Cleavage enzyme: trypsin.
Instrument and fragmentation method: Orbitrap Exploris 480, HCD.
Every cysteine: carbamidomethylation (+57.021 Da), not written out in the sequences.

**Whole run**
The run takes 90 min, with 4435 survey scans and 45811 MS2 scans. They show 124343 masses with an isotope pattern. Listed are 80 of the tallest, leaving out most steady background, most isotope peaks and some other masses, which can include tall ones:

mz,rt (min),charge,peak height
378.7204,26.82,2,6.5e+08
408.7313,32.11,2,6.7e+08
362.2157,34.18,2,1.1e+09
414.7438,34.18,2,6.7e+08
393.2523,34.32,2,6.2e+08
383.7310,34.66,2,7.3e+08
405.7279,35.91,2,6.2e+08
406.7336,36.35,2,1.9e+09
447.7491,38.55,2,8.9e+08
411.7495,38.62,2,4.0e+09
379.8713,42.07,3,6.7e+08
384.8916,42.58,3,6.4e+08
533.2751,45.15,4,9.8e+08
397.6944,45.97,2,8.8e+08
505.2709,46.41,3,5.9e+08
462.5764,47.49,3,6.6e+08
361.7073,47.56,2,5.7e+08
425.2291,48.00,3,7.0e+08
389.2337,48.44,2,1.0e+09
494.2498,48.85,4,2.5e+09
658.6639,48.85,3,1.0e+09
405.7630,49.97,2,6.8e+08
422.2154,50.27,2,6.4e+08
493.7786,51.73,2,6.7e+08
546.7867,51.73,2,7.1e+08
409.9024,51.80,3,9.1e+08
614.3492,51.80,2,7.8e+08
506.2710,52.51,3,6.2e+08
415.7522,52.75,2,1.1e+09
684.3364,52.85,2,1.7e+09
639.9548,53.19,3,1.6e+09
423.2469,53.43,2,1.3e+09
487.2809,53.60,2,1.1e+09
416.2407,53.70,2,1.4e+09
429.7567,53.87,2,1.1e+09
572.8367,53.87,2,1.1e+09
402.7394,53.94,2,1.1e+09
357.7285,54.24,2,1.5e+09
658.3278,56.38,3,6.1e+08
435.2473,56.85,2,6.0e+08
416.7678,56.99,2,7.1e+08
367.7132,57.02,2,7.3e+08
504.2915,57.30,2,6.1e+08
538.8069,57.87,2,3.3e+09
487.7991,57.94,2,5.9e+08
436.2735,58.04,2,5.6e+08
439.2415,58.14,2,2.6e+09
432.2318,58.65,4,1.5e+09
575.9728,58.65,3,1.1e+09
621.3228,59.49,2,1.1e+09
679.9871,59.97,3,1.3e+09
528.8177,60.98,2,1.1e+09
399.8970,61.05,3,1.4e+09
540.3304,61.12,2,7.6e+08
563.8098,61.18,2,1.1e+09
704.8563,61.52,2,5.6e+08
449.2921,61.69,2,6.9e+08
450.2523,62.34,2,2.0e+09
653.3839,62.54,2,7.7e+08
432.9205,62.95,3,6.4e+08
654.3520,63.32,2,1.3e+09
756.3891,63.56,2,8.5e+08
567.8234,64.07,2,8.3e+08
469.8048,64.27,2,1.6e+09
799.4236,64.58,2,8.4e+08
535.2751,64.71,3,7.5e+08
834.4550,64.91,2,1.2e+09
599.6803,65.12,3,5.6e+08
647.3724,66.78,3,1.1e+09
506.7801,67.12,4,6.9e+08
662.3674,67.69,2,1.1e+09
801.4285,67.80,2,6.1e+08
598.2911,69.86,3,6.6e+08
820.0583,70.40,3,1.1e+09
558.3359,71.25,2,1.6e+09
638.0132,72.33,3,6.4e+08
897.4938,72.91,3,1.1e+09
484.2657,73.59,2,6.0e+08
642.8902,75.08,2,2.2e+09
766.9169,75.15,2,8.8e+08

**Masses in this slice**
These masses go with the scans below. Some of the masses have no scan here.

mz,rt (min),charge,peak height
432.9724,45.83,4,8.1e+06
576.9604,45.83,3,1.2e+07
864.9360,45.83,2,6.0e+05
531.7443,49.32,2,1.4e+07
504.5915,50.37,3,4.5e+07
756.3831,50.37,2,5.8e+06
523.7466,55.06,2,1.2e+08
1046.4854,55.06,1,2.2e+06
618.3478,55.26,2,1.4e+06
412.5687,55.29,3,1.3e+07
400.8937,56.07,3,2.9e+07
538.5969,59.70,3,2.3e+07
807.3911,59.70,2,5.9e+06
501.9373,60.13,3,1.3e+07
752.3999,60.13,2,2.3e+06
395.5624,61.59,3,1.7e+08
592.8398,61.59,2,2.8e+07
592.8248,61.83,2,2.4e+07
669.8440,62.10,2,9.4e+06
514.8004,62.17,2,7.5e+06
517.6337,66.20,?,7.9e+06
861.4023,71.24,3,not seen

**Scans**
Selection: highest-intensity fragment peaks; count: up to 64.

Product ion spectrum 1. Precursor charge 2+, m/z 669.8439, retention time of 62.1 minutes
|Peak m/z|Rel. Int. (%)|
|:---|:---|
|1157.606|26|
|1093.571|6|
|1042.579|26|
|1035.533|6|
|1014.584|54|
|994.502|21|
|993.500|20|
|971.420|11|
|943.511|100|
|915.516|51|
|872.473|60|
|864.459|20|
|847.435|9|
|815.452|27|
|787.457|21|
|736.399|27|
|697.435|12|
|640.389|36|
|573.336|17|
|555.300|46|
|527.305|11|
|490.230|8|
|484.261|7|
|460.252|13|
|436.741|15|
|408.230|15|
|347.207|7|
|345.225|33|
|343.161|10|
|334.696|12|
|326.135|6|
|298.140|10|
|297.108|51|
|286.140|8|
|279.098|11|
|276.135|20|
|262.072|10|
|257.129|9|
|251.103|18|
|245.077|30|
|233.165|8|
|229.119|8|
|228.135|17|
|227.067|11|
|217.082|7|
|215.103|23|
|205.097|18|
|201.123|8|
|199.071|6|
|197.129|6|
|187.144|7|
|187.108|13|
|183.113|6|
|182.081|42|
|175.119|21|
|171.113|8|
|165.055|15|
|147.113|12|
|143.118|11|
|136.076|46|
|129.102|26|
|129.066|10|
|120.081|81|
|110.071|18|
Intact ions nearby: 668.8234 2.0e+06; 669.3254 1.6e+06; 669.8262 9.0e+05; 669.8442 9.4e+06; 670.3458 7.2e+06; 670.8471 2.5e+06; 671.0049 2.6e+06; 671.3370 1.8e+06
What each peak is: 120.081: Imm-F; 129.066: int GA; 136.076: Imm-Y; 143.118: int AV-CO; 171.113: int AV; 182.081: y1; 187.108: int VD-CO; 205.097: int FG; 215.103: int VD; 228.135: int GAV; 276.135: int FGA; 279.098: y2-H2O; 286.140: int AVD; 297.108: y2; 334.696: b6²⁺; 343.161: int GAVD; 408.230: b7²⁺; 436.741: b8²⁺; 484.261: b4; 527.305: a5; 555.300: b5; 787.457: a7; 815.452: b7; 872.473: b8; 915.516: a9; 943.511: b9; 1014.584: a10; 1042.579: b10; 1157.606: b11
Likeliest peptide: RNVNAIFGAVDY
Confidence: 99%

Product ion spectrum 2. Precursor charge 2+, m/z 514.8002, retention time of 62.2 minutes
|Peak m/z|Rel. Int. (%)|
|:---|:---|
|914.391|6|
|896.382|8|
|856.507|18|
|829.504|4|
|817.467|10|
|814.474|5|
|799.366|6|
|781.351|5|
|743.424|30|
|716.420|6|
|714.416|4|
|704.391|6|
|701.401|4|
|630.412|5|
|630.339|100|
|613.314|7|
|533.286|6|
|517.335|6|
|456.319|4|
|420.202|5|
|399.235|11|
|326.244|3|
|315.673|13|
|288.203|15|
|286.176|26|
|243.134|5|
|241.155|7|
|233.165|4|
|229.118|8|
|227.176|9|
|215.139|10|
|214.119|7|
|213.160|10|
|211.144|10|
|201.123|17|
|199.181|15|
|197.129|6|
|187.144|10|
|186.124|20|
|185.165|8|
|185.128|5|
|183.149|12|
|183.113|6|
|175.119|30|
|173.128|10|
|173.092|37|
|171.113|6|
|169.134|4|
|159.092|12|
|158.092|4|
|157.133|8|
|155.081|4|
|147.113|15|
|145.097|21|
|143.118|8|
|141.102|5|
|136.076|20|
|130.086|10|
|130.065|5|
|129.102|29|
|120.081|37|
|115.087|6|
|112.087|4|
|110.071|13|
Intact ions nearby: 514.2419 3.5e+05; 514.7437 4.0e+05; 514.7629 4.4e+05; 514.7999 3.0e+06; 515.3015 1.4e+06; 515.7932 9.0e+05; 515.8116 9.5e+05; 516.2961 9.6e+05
What each peak is: 112.087: Imm-R-NH3; 145.097: a2; 155.081: b2-H2O; 158.092: y1-NH3; 173.092: b2; 175.119: y1; 286.176: b3; 315.673: y5²⁺; 420.202: y3; 533.286: y4; 613.314: y5-NH3; 630.339: y5; 743.424: y6; 856.507: y7
Likeliest peptide: TAILPLMNR
Confidence: 99%

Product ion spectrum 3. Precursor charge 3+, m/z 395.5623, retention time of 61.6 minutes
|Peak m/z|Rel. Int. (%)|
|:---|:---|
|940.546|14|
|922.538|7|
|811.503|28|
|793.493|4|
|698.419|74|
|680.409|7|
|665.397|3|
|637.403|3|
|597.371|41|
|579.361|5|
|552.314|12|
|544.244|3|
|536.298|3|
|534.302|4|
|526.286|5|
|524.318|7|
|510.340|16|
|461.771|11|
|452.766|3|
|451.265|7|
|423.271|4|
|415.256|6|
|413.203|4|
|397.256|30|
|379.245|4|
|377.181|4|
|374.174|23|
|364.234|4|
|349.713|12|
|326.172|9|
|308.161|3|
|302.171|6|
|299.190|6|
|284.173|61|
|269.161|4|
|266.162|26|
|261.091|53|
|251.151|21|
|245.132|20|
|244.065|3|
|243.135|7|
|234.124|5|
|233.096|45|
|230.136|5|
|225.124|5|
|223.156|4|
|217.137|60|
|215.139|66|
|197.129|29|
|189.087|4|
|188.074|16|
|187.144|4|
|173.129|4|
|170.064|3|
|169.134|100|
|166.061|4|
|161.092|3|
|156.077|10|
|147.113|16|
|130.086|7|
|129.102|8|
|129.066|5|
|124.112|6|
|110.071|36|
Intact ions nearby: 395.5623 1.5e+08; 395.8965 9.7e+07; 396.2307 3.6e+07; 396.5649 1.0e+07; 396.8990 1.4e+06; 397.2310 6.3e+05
What each peak is: 110.071: Imm-H; 129.102: y1-H2O; 130.086: y1-NH3; 147.113: y1; 161.092: int TS-CO; 187.144: int IT-CO; 189.087: int TS; 197.129: int IT-H2O; 215.139: int IT; 217.137: a2; 223.156: int LH-CO; 225.124: int EI-H2O; 233.096: int ME-CO; 243.135: int EI; 245.132: b2; 251.151: int LH; 261.091: int ME; 266.162: y2-H2O; 284.173: y2; 299.190: y5²⁺; 302.171: int ITS; 349.713: y6²⁺; 364.234: int LLH; 374.174: b3; 379.245: y3-H2O; 397.256: y3; 415.256: int ITSL; 451.265: int SLLH; 461.771: y8-H2O²⁺; 510.340: y4; 536.298: y9²⁺; 579.361: y5-H2O; 597.371: y5; 680.409: y6-H2O; 698.419: y6; 793.493: y7-H2O; 811.503: y7; 922.538: y8-H2O; 940.546: y8
Likeliest peptide: LMEITSLLHK
Confidence: 99%

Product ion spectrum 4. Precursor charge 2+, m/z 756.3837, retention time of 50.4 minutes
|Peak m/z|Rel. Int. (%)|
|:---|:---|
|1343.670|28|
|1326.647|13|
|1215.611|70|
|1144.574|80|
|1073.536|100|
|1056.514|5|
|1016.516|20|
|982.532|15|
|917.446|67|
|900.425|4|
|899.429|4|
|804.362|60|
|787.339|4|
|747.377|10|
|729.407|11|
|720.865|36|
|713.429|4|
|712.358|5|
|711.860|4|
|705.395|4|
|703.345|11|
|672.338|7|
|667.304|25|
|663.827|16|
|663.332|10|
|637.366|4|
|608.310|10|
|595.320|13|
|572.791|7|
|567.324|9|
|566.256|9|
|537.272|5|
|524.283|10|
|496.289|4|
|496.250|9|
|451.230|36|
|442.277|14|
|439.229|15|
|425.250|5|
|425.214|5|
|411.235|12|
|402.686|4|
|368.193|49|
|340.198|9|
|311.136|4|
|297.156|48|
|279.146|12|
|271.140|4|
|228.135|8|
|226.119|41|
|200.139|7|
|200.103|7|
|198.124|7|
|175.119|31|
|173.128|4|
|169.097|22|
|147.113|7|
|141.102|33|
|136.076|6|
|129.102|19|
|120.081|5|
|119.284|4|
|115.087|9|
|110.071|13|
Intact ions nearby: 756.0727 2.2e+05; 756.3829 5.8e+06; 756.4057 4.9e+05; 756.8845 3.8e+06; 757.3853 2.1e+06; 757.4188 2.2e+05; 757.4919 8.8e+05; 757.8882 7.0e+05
What each peak is: 110.071: Imm-H; 120.081: Imm-F; 141.102: a2; 169.097: b2; 175.119: y1; 198.124: int PQ-CO; 200.103: int QA; 226.119: int PQ; 228.135: int AGV; 271.140: int QAA; 279.146: b3-H2O; 297.156: b3; 340.198: a4; 368.193: b4; 411.235: a5; 425.214: int PQAAG; 439.229: b5; 451.230: y3; 496.250: b6; 524.283: int PQAAGV; 537.272: y9²⁺; 566.256: y4; 567.324: a7; 572.791: y10²⁺; 595.320: b7; 608.310: y11²⁺; 663.332: y12-H2O²⁺; 663.827: y12-NH3²⁺; 667.304: y5; 672.338: y12²⁺; 711.860: y13-H2O²⁺; 712.358: y13-NH3²⁺; 720.865: y13²⁺; 747.377: parent-H2O²⁺; 787.339: y6-NH3; 804.362: y6; 899.429: y7-H2O; 900.425: y7-NH3; 917.446: y7; 1016.516: y8; 1056.514: y9-NH3; 1073.536: y9; 1144.574: y10; 1215.611: y11; 1326.647: y12-NH3; 1343.670: y12
Likeliest peptide: APQAAGVIHTDFER
Confidence: 99%

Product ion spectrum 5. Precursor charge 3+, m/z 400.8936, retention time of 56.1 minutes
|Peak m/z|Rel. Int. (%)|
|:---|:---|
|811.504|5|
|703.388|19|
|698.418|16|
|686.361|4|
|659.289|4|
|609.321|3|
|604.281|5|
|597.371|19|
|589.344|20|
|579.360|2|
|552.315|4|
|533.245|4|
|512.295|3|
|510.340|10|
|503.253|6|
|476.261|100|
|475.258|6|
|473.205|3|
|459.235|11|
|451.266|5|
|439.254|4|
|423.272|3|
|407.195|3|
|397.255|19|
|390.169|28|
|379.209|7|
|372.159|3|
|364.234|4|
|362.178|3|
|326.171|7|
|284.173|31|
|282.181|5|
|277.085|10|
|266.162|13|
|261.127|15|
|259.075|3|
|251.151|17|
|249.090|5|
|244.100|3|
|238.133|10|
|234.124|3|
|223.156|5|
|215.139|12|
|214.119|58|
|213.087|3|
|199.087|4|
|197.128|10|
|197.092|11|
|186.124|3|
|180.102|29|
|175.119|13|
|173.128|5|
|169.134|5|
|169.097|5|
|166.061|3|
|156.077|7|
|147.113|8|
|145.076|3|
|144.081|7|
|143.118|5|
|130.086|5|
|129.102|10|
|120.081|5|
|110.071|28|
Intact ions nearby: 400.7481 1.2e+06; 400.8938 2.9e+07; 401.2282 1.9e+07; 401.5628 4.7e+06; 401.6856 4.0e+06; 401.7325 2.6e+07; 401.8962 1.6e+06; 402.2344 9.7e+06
Against scan 3, the neutral mass is about 15.99 Da heavier. Recurring here: scan 3's y1, y2, y3, y4, y5, y6 and y7. Moved by the same mass: scan 3's b2 to 261.127, b3 to 390.169.
What each peak is: 110.071: Imm-H; 129.102: y1-H2O; 130.086: y1-NH3; 147.113: y1; 197.128: b2-CH4SO; 261.127: b2; 266.162: y2-H2O; 284.173: y2; 326.171: b3-CH4SO; 362.178: a3; 364.234: int LLH; 372.159: b3-H2O; 390.169: b3; 397.255: y3; 439.254: b4-CH4SO; 451.266: int SLLH; 475.258: a4; 503.253: b4; 510.340: y4; 579.360: y5-H2O; 597.371: y5; 698.418: y6; 811.504: y7
Likeliest peptide: LM(ox)EITSLLHK
Confidence: 99%
Another precursor seems to contribute: VNIPGFR, charge 2, m/z 401.73; its peaks: 175.119: y1; 214.119: b2; 379.209: y3; 476.261: y4; 589.344: y5; 703.388: y6

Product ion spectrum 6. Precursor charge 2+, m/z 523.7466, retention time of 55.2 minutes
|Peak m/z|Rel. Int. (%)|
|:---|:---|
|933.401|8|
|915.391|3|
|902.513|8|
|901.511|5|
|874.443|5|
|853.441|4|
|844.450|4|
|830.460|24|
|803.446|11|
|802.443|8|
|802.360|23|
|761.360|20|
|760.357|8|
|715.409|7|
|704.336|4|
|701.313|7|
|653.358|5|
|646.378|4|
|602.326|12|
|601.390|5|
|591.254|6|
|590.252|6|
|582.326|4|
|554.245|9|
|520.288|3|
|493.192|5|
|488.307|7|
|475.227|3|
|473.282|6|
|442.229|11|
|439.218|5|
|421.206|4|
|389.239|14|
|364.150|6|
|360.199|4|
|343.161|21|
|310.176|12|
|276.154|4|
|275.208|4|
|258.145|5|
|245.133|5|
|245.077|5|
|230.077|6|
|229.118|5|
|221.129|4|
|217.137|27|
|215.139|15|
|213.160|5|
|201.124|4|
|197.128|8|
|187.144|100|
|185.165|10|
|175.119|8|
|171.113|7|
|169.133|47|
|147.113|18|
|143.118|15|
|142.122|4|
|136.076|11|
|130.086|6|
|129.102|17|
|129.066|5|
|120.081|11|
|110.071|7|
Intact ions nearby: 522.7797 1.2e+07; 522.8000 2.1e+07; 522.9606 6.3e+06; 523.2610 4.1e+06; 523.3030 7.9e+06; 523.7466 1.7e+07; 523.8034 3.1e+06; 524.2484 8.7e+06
What each peak is: 120.081: Imm-F; 129.102: y1-H2O; 130.086: y1-NH3; 136.076: Imm-Y; 147.113: y1; 217.137: a2; 245.133: b2; 310.176: y2; 364.150: int TFD; 421.206: y3-H2O; 439.218: y3; 493.192: int TFDE; 554.245: y4; 701.313: y5; 802.360: y6; 915.391: y7-H2O; 933.401: y7
Likeliest peptide: LMTFDEYK
Confidence: 99%
Another precursor seems to contribute: KNPEIAAEIEQGIR, charge 3, m/z 523.29; its peaks: 175.119: y1; 473.282: y4; 582.326: b5; 602.326: y5; 653.358: b6; 715.409: y6; 844.450: y7; 853.441: b8

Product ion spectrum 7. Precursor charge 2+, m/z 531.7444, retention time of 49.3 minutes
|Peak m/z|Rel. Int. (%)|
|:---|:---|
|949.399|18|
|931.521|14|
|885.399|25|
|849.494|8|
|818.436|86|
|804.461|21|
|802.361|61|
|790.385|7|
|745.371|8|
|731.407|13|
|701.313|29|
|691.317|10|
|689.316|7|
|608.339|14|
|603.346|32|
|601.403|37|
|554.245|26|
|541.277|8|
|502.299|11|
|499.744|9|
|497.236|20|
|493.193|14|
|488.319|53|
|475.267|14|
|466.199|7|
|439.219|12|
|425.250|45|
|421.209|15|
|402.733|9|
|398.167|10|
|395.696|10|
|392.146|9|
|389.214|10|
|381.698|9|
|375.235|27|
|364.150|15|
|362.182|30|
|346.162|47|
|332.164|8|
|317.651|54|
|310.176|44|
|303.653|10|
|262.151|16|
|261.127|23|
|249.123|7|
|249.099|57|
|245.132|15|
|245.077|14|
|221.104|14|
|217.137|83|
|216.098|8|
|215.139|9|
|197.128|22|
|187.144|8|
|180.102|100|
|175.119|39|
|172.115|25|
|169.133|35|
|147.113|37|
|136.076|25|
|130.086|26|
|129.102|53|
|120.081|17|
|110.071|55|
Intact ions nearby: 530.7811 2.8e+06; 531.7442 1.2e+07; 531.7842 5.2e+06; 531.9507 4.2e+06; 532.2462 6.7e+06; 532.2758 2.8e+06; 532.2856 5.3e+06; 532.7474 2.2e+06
Compared with scan 6, the neutral mass is about 16.00 Da heavier. Recurring here: that scan's y1, y2, y3, y4, y5 and y6. Shifted by that mass: that scan's b2 to 261.127, y7 to 949.399.
What each peak is: 120.081: Imm-F; 129.102: y1-H2O; 130.086: y1-NH3; 136.076: Imm-Y; 147.113: y1; 197.128: b2-CH4SO; 261.127: b2; 310.176: y2; 364.150: int TFD; 392.146: int FDE; 421.209: y3-H2O; 439.219: y3; 466.199: y7-H2O²⁺; 493.193: int TFDE; 499.744: parent-CH4SO²⁺; 554.245: y4; 689.316: b6-CH4SO; 701.313: y5; 802.361: y6; 885.399: y7-CH4SO; 949.399: y7
Likeliest peptide: LM(ox)TFDEYK
Confidence: 99%

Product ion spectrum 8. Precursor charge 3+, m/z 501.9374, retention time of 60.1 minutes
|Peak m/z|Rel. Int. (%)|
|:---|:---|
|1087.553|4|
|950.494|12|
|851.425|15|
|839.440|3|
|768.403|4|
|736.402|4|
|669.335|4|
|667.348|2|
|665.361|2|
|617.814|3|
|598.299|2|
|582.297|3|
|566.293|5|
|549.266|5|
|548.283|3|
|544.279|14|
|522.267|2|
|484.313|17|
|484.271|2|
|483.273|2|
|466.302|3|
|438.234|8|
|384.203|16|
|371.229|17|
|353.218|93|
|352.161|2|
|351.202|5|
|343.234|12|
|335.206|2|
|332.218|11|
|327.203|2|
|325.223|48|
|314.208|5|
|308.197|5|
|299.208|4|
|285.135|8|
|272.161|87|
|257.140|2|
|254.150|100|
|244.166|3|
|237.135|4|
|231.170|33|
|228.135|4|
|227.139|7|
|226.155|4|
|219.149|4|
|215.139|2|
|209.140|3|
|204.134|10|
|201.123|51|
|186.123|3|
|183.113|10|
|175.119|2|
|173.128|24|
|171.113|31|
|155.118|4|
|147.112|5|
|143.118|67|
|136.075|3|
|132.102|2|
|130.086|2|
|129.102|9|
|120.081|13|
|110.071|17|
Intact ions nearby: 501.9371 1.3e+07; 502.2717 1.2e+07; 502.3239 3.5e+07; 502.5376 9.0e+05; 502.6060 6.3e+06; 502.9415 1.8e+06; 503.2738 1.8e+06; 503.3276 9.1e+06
What each peak is: 110.071: Imm-H; 120.081: Imm-F; 129.102: y1-H2O; 130.086: y1-NH3; 143.118: a2; 147.112: y1; 171.113: b2; 186.123: y2-H2O; 204.134: y2; 351.202: y3; 352.161: int HVD; 384.203: int VFH; 438.234: y4; 483.273: int VFHV; 544.279: y10²⁺; 548.283: y5-H2O; 549.266: y5-NH3; 566.293: y5; 617.814: y11²⁺; 665.361: y6; 667.348: y12²⁺; 736.402: y7; 768.403: b7; 839.440: b8; 851.425: y8; 950.494: y9; 1087.553: y10
Likeliest peptide: GIVFHVDAVQSFGK
Confidence: 99%

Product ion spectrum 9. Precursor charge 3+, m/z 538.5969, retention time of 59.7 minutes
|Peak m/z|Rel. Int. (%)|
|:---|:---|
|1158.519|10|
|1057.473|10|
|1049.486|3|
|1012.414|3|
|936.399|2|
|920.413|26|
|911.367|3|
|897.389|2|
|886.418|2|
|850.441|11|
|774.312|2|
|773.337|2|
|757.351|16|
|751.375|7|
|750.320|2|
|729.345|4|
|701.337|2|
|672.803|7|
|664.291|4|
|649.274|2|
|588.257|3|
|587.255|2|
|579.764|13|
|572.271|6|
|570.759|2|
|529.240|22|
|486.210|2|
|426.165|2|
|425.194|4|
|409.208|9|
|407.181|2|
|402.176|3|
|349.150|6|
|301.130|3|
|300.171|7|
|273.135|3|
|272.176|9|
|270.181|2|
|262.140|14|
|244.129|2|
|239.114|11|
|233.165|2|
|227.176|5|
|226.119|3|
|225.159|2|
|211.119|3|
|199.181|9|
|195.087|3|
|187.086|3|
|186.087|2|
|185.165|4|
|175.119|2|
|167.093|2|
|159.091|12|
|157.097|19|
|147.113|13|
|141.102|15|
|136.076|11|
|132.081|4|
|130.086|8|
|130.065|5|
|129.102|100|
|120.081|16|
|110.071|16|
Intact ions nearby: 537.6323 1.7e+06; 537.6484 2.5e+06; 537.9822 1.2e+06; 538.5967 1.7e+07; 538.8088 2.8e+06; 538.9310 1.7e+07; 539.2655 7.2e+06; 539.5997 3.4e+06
What each peak is: 110.071: Imm-H; 120.081: Imm-F; 129.102: a2; 130.086: y1-NH3; 136.076: Imm-Y; 147.113: y1; 157.097: b2; 159.091: Imm-W; 186.087: int GQ; 211.119: int TH-CO; 239.114: int TH; 244.129: y2-H2O; 262.140: y2; 270.181: b3; 272.176: int LW-CO; 273.135: int HY-CO; 300.171: int LW; 301.130: int HY; 349.150: int YGQ; 402.176: int THY; 407.181: int WTH-H2O; 409.208: y3; 425.194: int WTH; 426.165: int YFD; 486.210: int HYGQ; 529.240: y8²⁺; 570.759: y9-H2O²⁺; 572.271: y4; 579.764: y9²⁺; 588.257: int WTHY; 664.291: y10-NH3²⁺; 672.803: y10²⁺; 729.345: y11²⁺; 757.351: y6; 920.413: y7; 1057.473: y8; 1158.519: y9
Likeliest peptide: GVLWTHYGQYFDK
Confidence: 99%

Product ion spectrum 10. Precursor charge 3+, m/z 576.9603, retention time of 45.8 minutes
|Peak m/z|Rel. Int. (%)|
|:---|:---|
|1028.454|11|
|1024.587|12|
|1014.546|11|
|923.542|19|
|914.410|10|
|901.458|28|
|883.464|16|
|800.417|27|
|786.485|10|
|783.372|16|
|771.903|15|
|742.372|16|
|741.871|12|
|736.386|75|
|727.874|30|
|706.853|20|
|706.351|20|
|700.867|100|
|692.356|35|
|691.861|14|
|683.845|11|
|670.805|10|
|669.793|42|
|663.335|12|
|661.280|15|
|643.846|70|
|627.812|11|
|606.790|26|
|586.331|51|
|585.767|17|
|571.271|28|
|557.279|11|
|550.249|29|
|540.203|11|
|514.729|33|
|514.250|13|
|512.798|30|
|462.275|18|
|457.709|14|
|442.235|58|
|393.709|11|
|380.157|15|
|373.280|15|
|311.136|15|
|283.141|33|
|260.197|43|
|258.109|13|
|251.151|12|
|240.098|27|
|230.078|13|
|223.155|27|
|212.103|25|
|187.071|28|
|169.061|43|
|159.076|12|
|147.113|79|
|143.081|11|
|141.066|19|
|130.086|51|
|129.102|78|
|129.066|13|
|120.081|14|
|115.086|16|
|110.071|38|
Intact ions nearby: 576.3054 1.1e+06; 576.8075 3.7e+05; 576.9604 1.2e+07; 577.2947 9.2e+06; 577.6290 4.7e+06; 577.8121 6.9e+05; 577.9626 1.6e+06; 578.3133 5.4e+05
What each peak is: 110.071: Imm-H; 115.086: int AA-CO; 120.081: Imm-F; 129.066: int GA; 129.102: y1-H2O; 130.086: y1-NH3; 143.081: int AA; 147.113: y1; 159.076: a2; 169.061: b2-H2O; 187.071: b2; 230.078: int ND; 240.098: b3-H2O; 258.109: b3; 260.197: y2; 311.136: b4-H2O; 373.280: y3; 462.275: y7²⁺; 512.798: y8²⁺; 540.203: b6-H2O; 550.249: b10²⁺; 586.331: y9²⁺; 643.846: y10²⁺; 669.793: b12-H2O²⁺; 691.861: y11-H2O²⁺; 692.356: y11-NH3²⁺; 700.867: y11²⁺; 727.874: y12-NH3²⁺; 736.386: y12²⁺; 771.903: y13²⁺; 783.372: b14-NH3²⁺; 786.485: y6; 800.417: y14²⁺; 923.542: y7; 1024.587: y8
Likeliest peptide: EGAANDFTHRQEILK
Confidence: 99%

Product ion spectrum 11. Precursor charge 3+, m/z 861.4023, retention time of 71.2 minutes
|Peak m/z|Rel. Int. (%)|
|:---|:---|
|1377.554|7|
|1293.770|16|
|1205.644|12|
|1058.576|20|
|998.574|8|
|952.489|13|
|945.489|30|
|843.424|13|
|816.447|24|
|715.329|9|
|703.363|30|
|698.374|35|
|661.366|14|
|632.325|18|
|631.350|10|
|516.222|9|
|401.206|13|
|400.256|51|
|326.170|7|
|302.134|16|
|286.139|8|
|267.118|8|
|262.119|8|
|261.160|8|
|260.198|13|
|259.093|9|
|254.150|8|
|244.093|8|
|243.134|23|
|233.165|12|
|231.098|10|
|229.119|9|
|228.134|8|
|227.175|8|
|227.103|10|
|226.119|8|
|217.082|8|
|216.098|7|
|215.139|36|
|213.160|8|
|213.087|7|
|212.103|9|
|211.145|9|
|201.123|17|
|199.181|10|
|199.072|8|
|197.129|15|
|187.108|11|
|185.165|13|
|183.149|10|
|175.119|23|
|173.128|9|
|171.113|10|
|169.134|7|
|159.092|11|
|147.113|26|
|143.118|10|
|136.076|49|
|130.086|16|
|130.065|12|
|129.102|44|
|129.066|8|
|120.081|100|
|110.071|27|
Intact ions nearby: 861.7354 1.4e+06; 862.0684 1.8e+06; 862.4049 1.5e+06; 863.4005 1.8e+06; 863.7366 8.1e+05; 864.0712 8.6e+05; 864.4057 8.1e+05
What each peak is: 120.081: Imm-F; 129.102: y1-H2O; 130.086: y1-NH3; 147.113: y1; 260.198: y2; 516.222: b5; 632.325: y5; 703.363: y6; 816.447: y7; 945.489: y8; 1058.576: y9; 1205.644: y10; 1377.554: b14
Likeliest peptide: MAANQAGTSESEEAFLELANEELK
Confidence: 90%

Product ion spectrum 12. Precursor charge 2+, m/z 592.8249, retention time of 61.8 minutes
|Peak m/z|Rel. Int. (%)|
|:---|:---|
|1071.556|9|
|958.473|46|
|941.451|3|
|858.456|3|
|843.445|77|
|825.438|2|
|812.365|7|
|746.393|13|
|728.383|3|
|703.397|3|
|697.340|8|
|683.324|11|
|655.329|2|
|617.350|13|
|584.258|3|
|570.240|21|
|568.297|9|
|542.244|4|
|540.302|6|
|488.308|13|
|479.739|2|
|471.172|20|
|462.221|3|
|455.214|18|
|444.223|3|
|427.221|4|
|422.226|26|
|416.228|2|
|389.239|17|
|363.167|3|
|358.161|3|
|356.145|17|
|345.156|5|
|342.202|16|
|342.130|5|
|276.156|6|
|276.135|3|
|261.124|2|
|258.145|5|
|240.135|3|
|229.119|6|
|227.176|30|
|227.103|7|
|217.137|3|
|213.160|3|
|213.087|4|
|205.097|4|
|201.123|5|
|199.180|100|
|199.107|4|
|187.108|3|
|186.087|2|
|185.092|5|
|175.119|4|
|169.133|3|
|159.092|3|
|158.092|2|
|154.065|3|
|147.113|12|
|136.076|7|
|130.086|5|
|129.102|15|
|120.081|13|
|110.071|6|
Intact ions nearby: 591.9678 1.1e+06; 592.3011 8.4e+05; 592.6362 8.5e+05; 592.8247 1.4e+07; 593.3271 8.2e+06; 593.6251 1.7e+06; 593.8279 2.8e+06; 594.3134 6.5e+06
What each peak is: 129.102: y1-H2O; 130.086: y1-NH3; 147.113: y1; 185.092: int DP-CO; 199.107: int PE-CO; 199.180: a2; 201.123: int LD-CO; 213.087: int DP; 213.160: int VL; 227.103: int PE; 227.176: b2; 229.119: int LD; 258.145: y2-H2O; 276.156: y2; 342.130: int DPE; 342.202: b3; 356.145: int PEE; 358.161: int EEV; 389.239: y3; 422.226: y7²⁺; 455.214: int LDPE; 471.172: int DPEE; 479.739: y8²⁺; 488.308: y4; 540.302: a5; 568.297: b5; 617.350: y5; 697.340: b6; 728.383: y6-H2O; 746.393: y6; 825.438: y7-H2O; 843.445: y7; 941.451: y8-NH3; 958.473: y8; 1071.556: y9
Likeliest peptide: LLDPEEVLEK
Confidence: 99%

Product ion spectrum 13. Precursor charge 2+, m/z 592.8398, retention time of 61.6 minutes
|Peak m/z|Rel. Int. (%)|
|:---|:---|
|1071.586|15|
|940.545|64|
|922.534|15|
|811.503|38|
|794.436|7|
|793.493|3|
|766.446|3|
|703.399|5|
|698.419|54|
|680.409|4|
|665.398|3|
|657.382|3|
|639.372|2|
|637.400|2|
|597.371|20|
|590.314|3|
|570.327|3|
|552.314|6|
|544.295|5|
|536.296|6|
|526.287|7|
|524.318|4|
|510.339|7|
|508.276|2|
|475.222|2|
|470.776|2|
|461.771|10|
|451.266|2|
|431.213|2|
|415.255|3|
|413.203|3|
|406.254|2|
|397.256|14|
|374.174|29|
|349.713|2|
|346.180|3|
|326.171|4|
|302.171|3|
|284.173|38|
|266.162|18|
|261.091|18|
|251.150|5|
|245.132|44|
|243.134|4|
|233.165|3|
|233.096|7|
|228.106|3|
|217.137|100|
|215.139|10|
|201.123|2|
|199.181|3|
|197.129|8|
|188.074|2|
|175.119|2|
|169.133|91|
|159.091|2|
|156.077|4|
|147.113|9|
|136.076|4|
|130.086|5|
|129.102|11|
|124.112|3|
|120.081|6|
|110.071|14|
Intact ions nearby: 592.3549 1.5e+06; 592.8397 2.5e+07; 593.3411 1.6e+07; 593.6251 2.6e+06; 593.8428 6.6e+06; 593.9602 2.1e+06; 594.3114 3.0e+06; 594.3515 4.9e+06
Same neutral mass as scan 3, at another charge and at about the same time. The peaks in common include that scan's y3, y4, y5, y6, y6²⁺, y7, y8 and y9²⁺.
What each peak is: 110.071: Imm-H; 129.102: y1-H2O; 130.086: y1-NH3; 147.113: y1; 197.129: int IT-H2O; 201.123: int SL; 215.139: int IT; 217.137: a2; 233.096: int ME-CO; 243.134: int EI; 245.132: b2; 251.150: int LH; 261.091: int ME; 266.162: y2-H2O; 284.173: y2; 302.171: int ITS; 346.180: a3; 349.713: y6²⁺; 374.174: b3; 397.256: y3; 406.254: y7²⁺; 415.255: int ITSL; 431.213: int EITS; 451.266: int SLLH; 461.771: y8-H2O²⁺; 470.776: y8²⁺; 475.222: int MEIT; 510.339: y4; 536.296: y9²⁺; 597.371: y5; 680.409: y6-H2O; 698.419: y6; 793.493: y7-H2O; 811.503: y7; 922.534: y8-H2O; 940.545: y8; 1071.586: y9
Likeliest peptide: LMEITSLLHK
Confidence: 99%

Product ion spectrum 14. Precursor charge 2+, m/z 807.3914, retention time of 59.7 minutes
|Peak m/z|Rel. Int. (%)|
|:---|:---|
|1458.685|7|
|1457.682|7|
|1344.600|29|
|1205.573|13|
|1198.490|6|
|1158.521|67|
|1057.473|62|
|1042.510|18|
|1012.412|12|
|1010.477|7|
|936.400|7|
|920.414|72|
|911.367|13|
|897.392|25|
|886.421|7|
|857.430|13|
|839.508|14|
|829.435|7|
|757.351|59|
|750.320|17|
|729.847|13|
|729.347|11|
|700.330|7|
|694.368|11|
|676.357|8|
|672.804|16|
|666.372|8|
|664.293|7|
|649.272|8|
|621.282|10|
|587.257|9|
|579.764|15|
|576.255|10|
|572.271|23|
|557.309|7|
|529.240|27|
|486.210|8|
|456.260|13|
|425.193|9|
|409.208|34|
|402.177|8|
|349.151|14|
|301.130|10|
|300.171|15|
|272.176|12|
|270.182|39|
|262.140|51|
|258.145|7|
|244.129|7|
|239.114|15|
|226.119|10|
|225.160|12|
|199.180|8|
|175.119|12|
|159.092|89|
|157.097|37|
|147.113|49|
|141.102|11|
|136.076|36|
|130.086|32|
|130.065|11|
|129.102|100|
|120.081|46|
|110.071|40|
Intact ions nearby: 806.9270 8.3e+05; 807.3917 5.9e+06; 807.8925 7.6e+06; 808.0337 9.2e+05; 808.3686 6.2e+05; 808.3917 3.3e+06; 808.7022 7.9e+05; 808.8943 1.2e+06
The same neutral mass as scan 9, in a different charge state and at about the same time. Recurring here: that scan's y6, y7, y8, y8²⁺, y9, y9²⁺, y10²⁺ and y11²⁺.
What each peak is: 110.071: Imm-H; 120.081: Imm-F; 129.102: a2; 130.086: y1-NH3; 136.076: Imm-Y; 147.113: y1; 157.097: b2; 159.092: Imm-W; 239.114: int TH; 244.129: y2-H2O; 262.140: y2; 270.182: b3; 272.176: int LW-CO; 300.171: int LW; 301.130: int HY; 349.151: int YGQ; 402.177: int THY; 409.208: y3; 425.193: int WTH; 456.260: b4; 486.210: int HYGQ; 529.240: y8²⁺; 557.309: b5; 572.271: y4; 579.764: y9²⁺; 664.293: y10-NH3²⁺; 666.372: a6; 672.804: y10²⁺; 676.357: b6-H2O; 694.368: b6; 700.330: y5; 729.347: y11²⁺; 729.847: y11²⁺ M+1; 757.351: y6; 829.435: a7; 857.430: b7; 920.414: y7; 1042.510: b9; 1057.473: y8; 1158.521: y9; 1205.573: b10; 1344.600: y10; 1457.682: y11; 1458.685: y11 M+1
Likeliest peptide: GVLWTHYGQYFDK
Confidence: 99%

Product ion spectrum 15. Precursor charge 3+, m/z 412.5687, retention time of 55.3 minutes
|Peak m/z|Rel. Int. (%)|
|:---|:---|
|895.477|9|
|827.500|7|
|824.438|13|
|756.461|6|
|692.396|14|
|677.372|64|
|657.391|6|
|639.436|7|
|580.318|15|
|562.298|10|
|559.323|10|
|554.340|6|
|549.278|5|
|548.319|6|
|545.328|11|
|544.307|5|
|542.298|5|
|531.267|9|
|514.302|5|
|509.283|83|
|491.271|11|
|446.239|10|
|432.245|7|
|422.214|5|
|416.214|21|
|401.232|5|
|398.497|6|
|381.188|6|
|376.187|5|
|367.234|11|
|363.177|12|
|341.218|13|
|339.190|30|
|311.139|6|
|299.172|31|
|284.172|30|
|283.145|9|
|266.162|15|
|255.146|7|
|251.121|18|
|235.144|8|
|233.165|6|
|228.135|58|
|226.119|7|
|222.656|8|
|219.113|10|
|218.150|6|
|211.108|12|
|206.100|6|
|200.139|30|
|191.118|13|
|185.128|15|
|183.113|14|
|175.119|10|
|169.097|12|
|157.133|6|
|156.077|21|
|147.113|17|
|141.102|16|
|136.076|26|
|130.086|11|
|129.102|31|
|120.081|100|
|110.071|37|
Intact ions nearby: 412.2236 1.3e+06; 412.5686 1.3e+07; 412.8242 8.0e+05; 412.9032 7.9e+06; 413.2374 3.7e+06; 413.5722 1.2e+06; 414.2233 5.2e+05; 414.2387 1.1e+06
What each peak is: 110.071: Imm-H; 120.081: Imm-F; 129.102: y1-H2O; 130.086: y1-NH3; 141.102: int PA-CO; 147.113: y1; 157.133: int LA-CO; 169.097: int PA; 185.128: int LA; 191.118: int AF-CO; 200.139: a2; 211.108: b2-NH3; 219.113: int AF; 226.119: int PQ; 228.135: b2; 255.146: y4²⁺; 266.162: y2-H2O; 284.172: y2; 299.172: int NLA; 339.190: y6²⁺; 341.218: b3; 363.177: int PQH; 446.239: int NLAF; 491.271: y4-H2O; 509.283: y4; 531.267: int PAPQH; 542.298: b5-NH3; 559.323: b5; 580.318: y5; 677.372: y6; 824.438: y7; 895.477: y8
Likeliest peptide: INLAFPAPQHK
Confidence: 99%

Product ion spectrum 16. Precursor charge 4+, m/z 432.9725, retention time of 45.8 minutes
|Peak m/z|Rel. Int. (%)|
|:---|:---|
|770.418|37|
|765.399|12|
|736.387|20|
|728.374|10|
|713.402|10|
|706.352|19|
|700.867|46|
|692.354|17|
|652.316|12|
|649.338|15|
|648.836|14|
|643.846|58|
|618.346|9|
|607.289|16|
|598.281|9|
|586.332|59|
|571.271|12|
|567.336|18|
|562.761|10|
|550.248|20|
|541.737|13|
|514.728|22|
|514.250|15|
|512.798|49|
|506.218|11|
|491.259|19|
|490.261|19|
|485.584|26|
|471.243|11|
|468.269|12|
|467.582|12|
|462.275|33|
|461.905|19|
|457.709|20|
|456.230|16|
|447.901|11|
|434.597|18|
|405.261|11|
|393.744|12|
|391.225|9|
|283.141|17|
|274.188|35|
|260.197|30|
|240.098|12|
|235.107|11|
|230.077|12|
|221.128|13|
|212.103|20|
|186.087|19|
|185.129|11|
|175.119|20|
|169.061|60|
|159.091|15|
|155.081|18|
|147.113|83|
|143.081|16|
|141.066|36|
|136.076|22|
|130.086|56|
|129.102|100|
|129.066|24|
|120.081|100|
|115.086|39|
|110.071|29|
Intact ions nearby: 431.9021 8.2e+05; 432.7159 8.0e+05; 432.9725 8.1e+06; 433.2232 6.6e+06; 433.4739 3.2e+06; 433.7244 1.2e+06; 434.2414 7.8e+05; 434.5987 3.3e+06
The same neutral mass as scan 10, in a different charge state and at about the same time. Recurring here: that scan's y1, y2, y7²⁺, y8²⁺, y9²⁺, y10²⁺, y11²⁺ and y12²⁺.
What each peak is: 110.071: Imm-H; 115.086: int AA-CO; 120.081: Imm-F; 129.066: int GA; 129.102: y1-H2O; 130.086: y1-NH3; 143.081: int AA; 147.113: y1; 169.061: b2-H2O; 186.087: int AN; 230.077: int ND; 240.098: b3-H2O; 260.197: y2; 391.225: y9³⁺; 393.744: y6²⁺; 462.275: y7²⁺; 467.582: y11³⁺; 491.259: y12³⁺; 512.798: y8²⁺; 541.737: b10-NH3²⁺; 550.248: b10²⁺; 586.332: y9²⁺; 643.846: y10²⁺; 692.354: y11-NH3²⁺; 700.867: y11²⁺; 736.387: y12²⁺
Likeliest peptide: EGAANDFTHRQEILK
Confidence: 99%

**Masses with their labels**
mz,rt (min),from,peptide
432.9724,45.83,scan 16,EGAANDFTHRQEILK
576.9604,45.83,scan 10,EGAANDFTHRQEILK
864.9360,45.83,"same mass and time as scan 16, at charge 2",EGAANDFTHRQEILK
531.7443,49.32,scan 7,LM(ox)TFDEYK
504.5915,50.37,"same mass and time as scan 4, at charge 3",APQAAGVIHTDFER
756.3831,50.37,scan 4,APQAAGVIHTDFER
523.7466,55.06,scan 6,LMTFDEYK
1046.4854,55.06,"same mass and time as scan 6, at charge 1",LMTFDEYK
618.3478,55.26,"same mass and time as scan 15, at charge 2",INLAFPAPQHK
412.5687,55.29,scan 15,INLAFPAPQHK
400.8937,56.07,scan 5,LM(ox)EITSLLHK
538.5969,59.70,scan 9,GVLWTHYGQYFDK
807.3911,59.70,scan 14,GVLWTHYGQYFDK
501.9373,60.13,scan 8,GIVFHVDAVQSFGK
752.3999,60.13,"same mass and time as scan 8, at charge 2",GIVFHVDAVQSFGK
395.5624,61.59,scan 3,LMEITSLLHK
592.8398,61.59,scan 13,LMEITSLLHK
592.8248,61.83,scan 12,LLDPEEVLEK
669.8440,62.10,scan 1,RNVNAIFGAVDY
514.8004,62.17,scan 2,TAILPLMNR
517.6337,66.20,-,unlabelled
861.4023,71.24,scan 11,MAANQAGTSESEEAFLELANEELK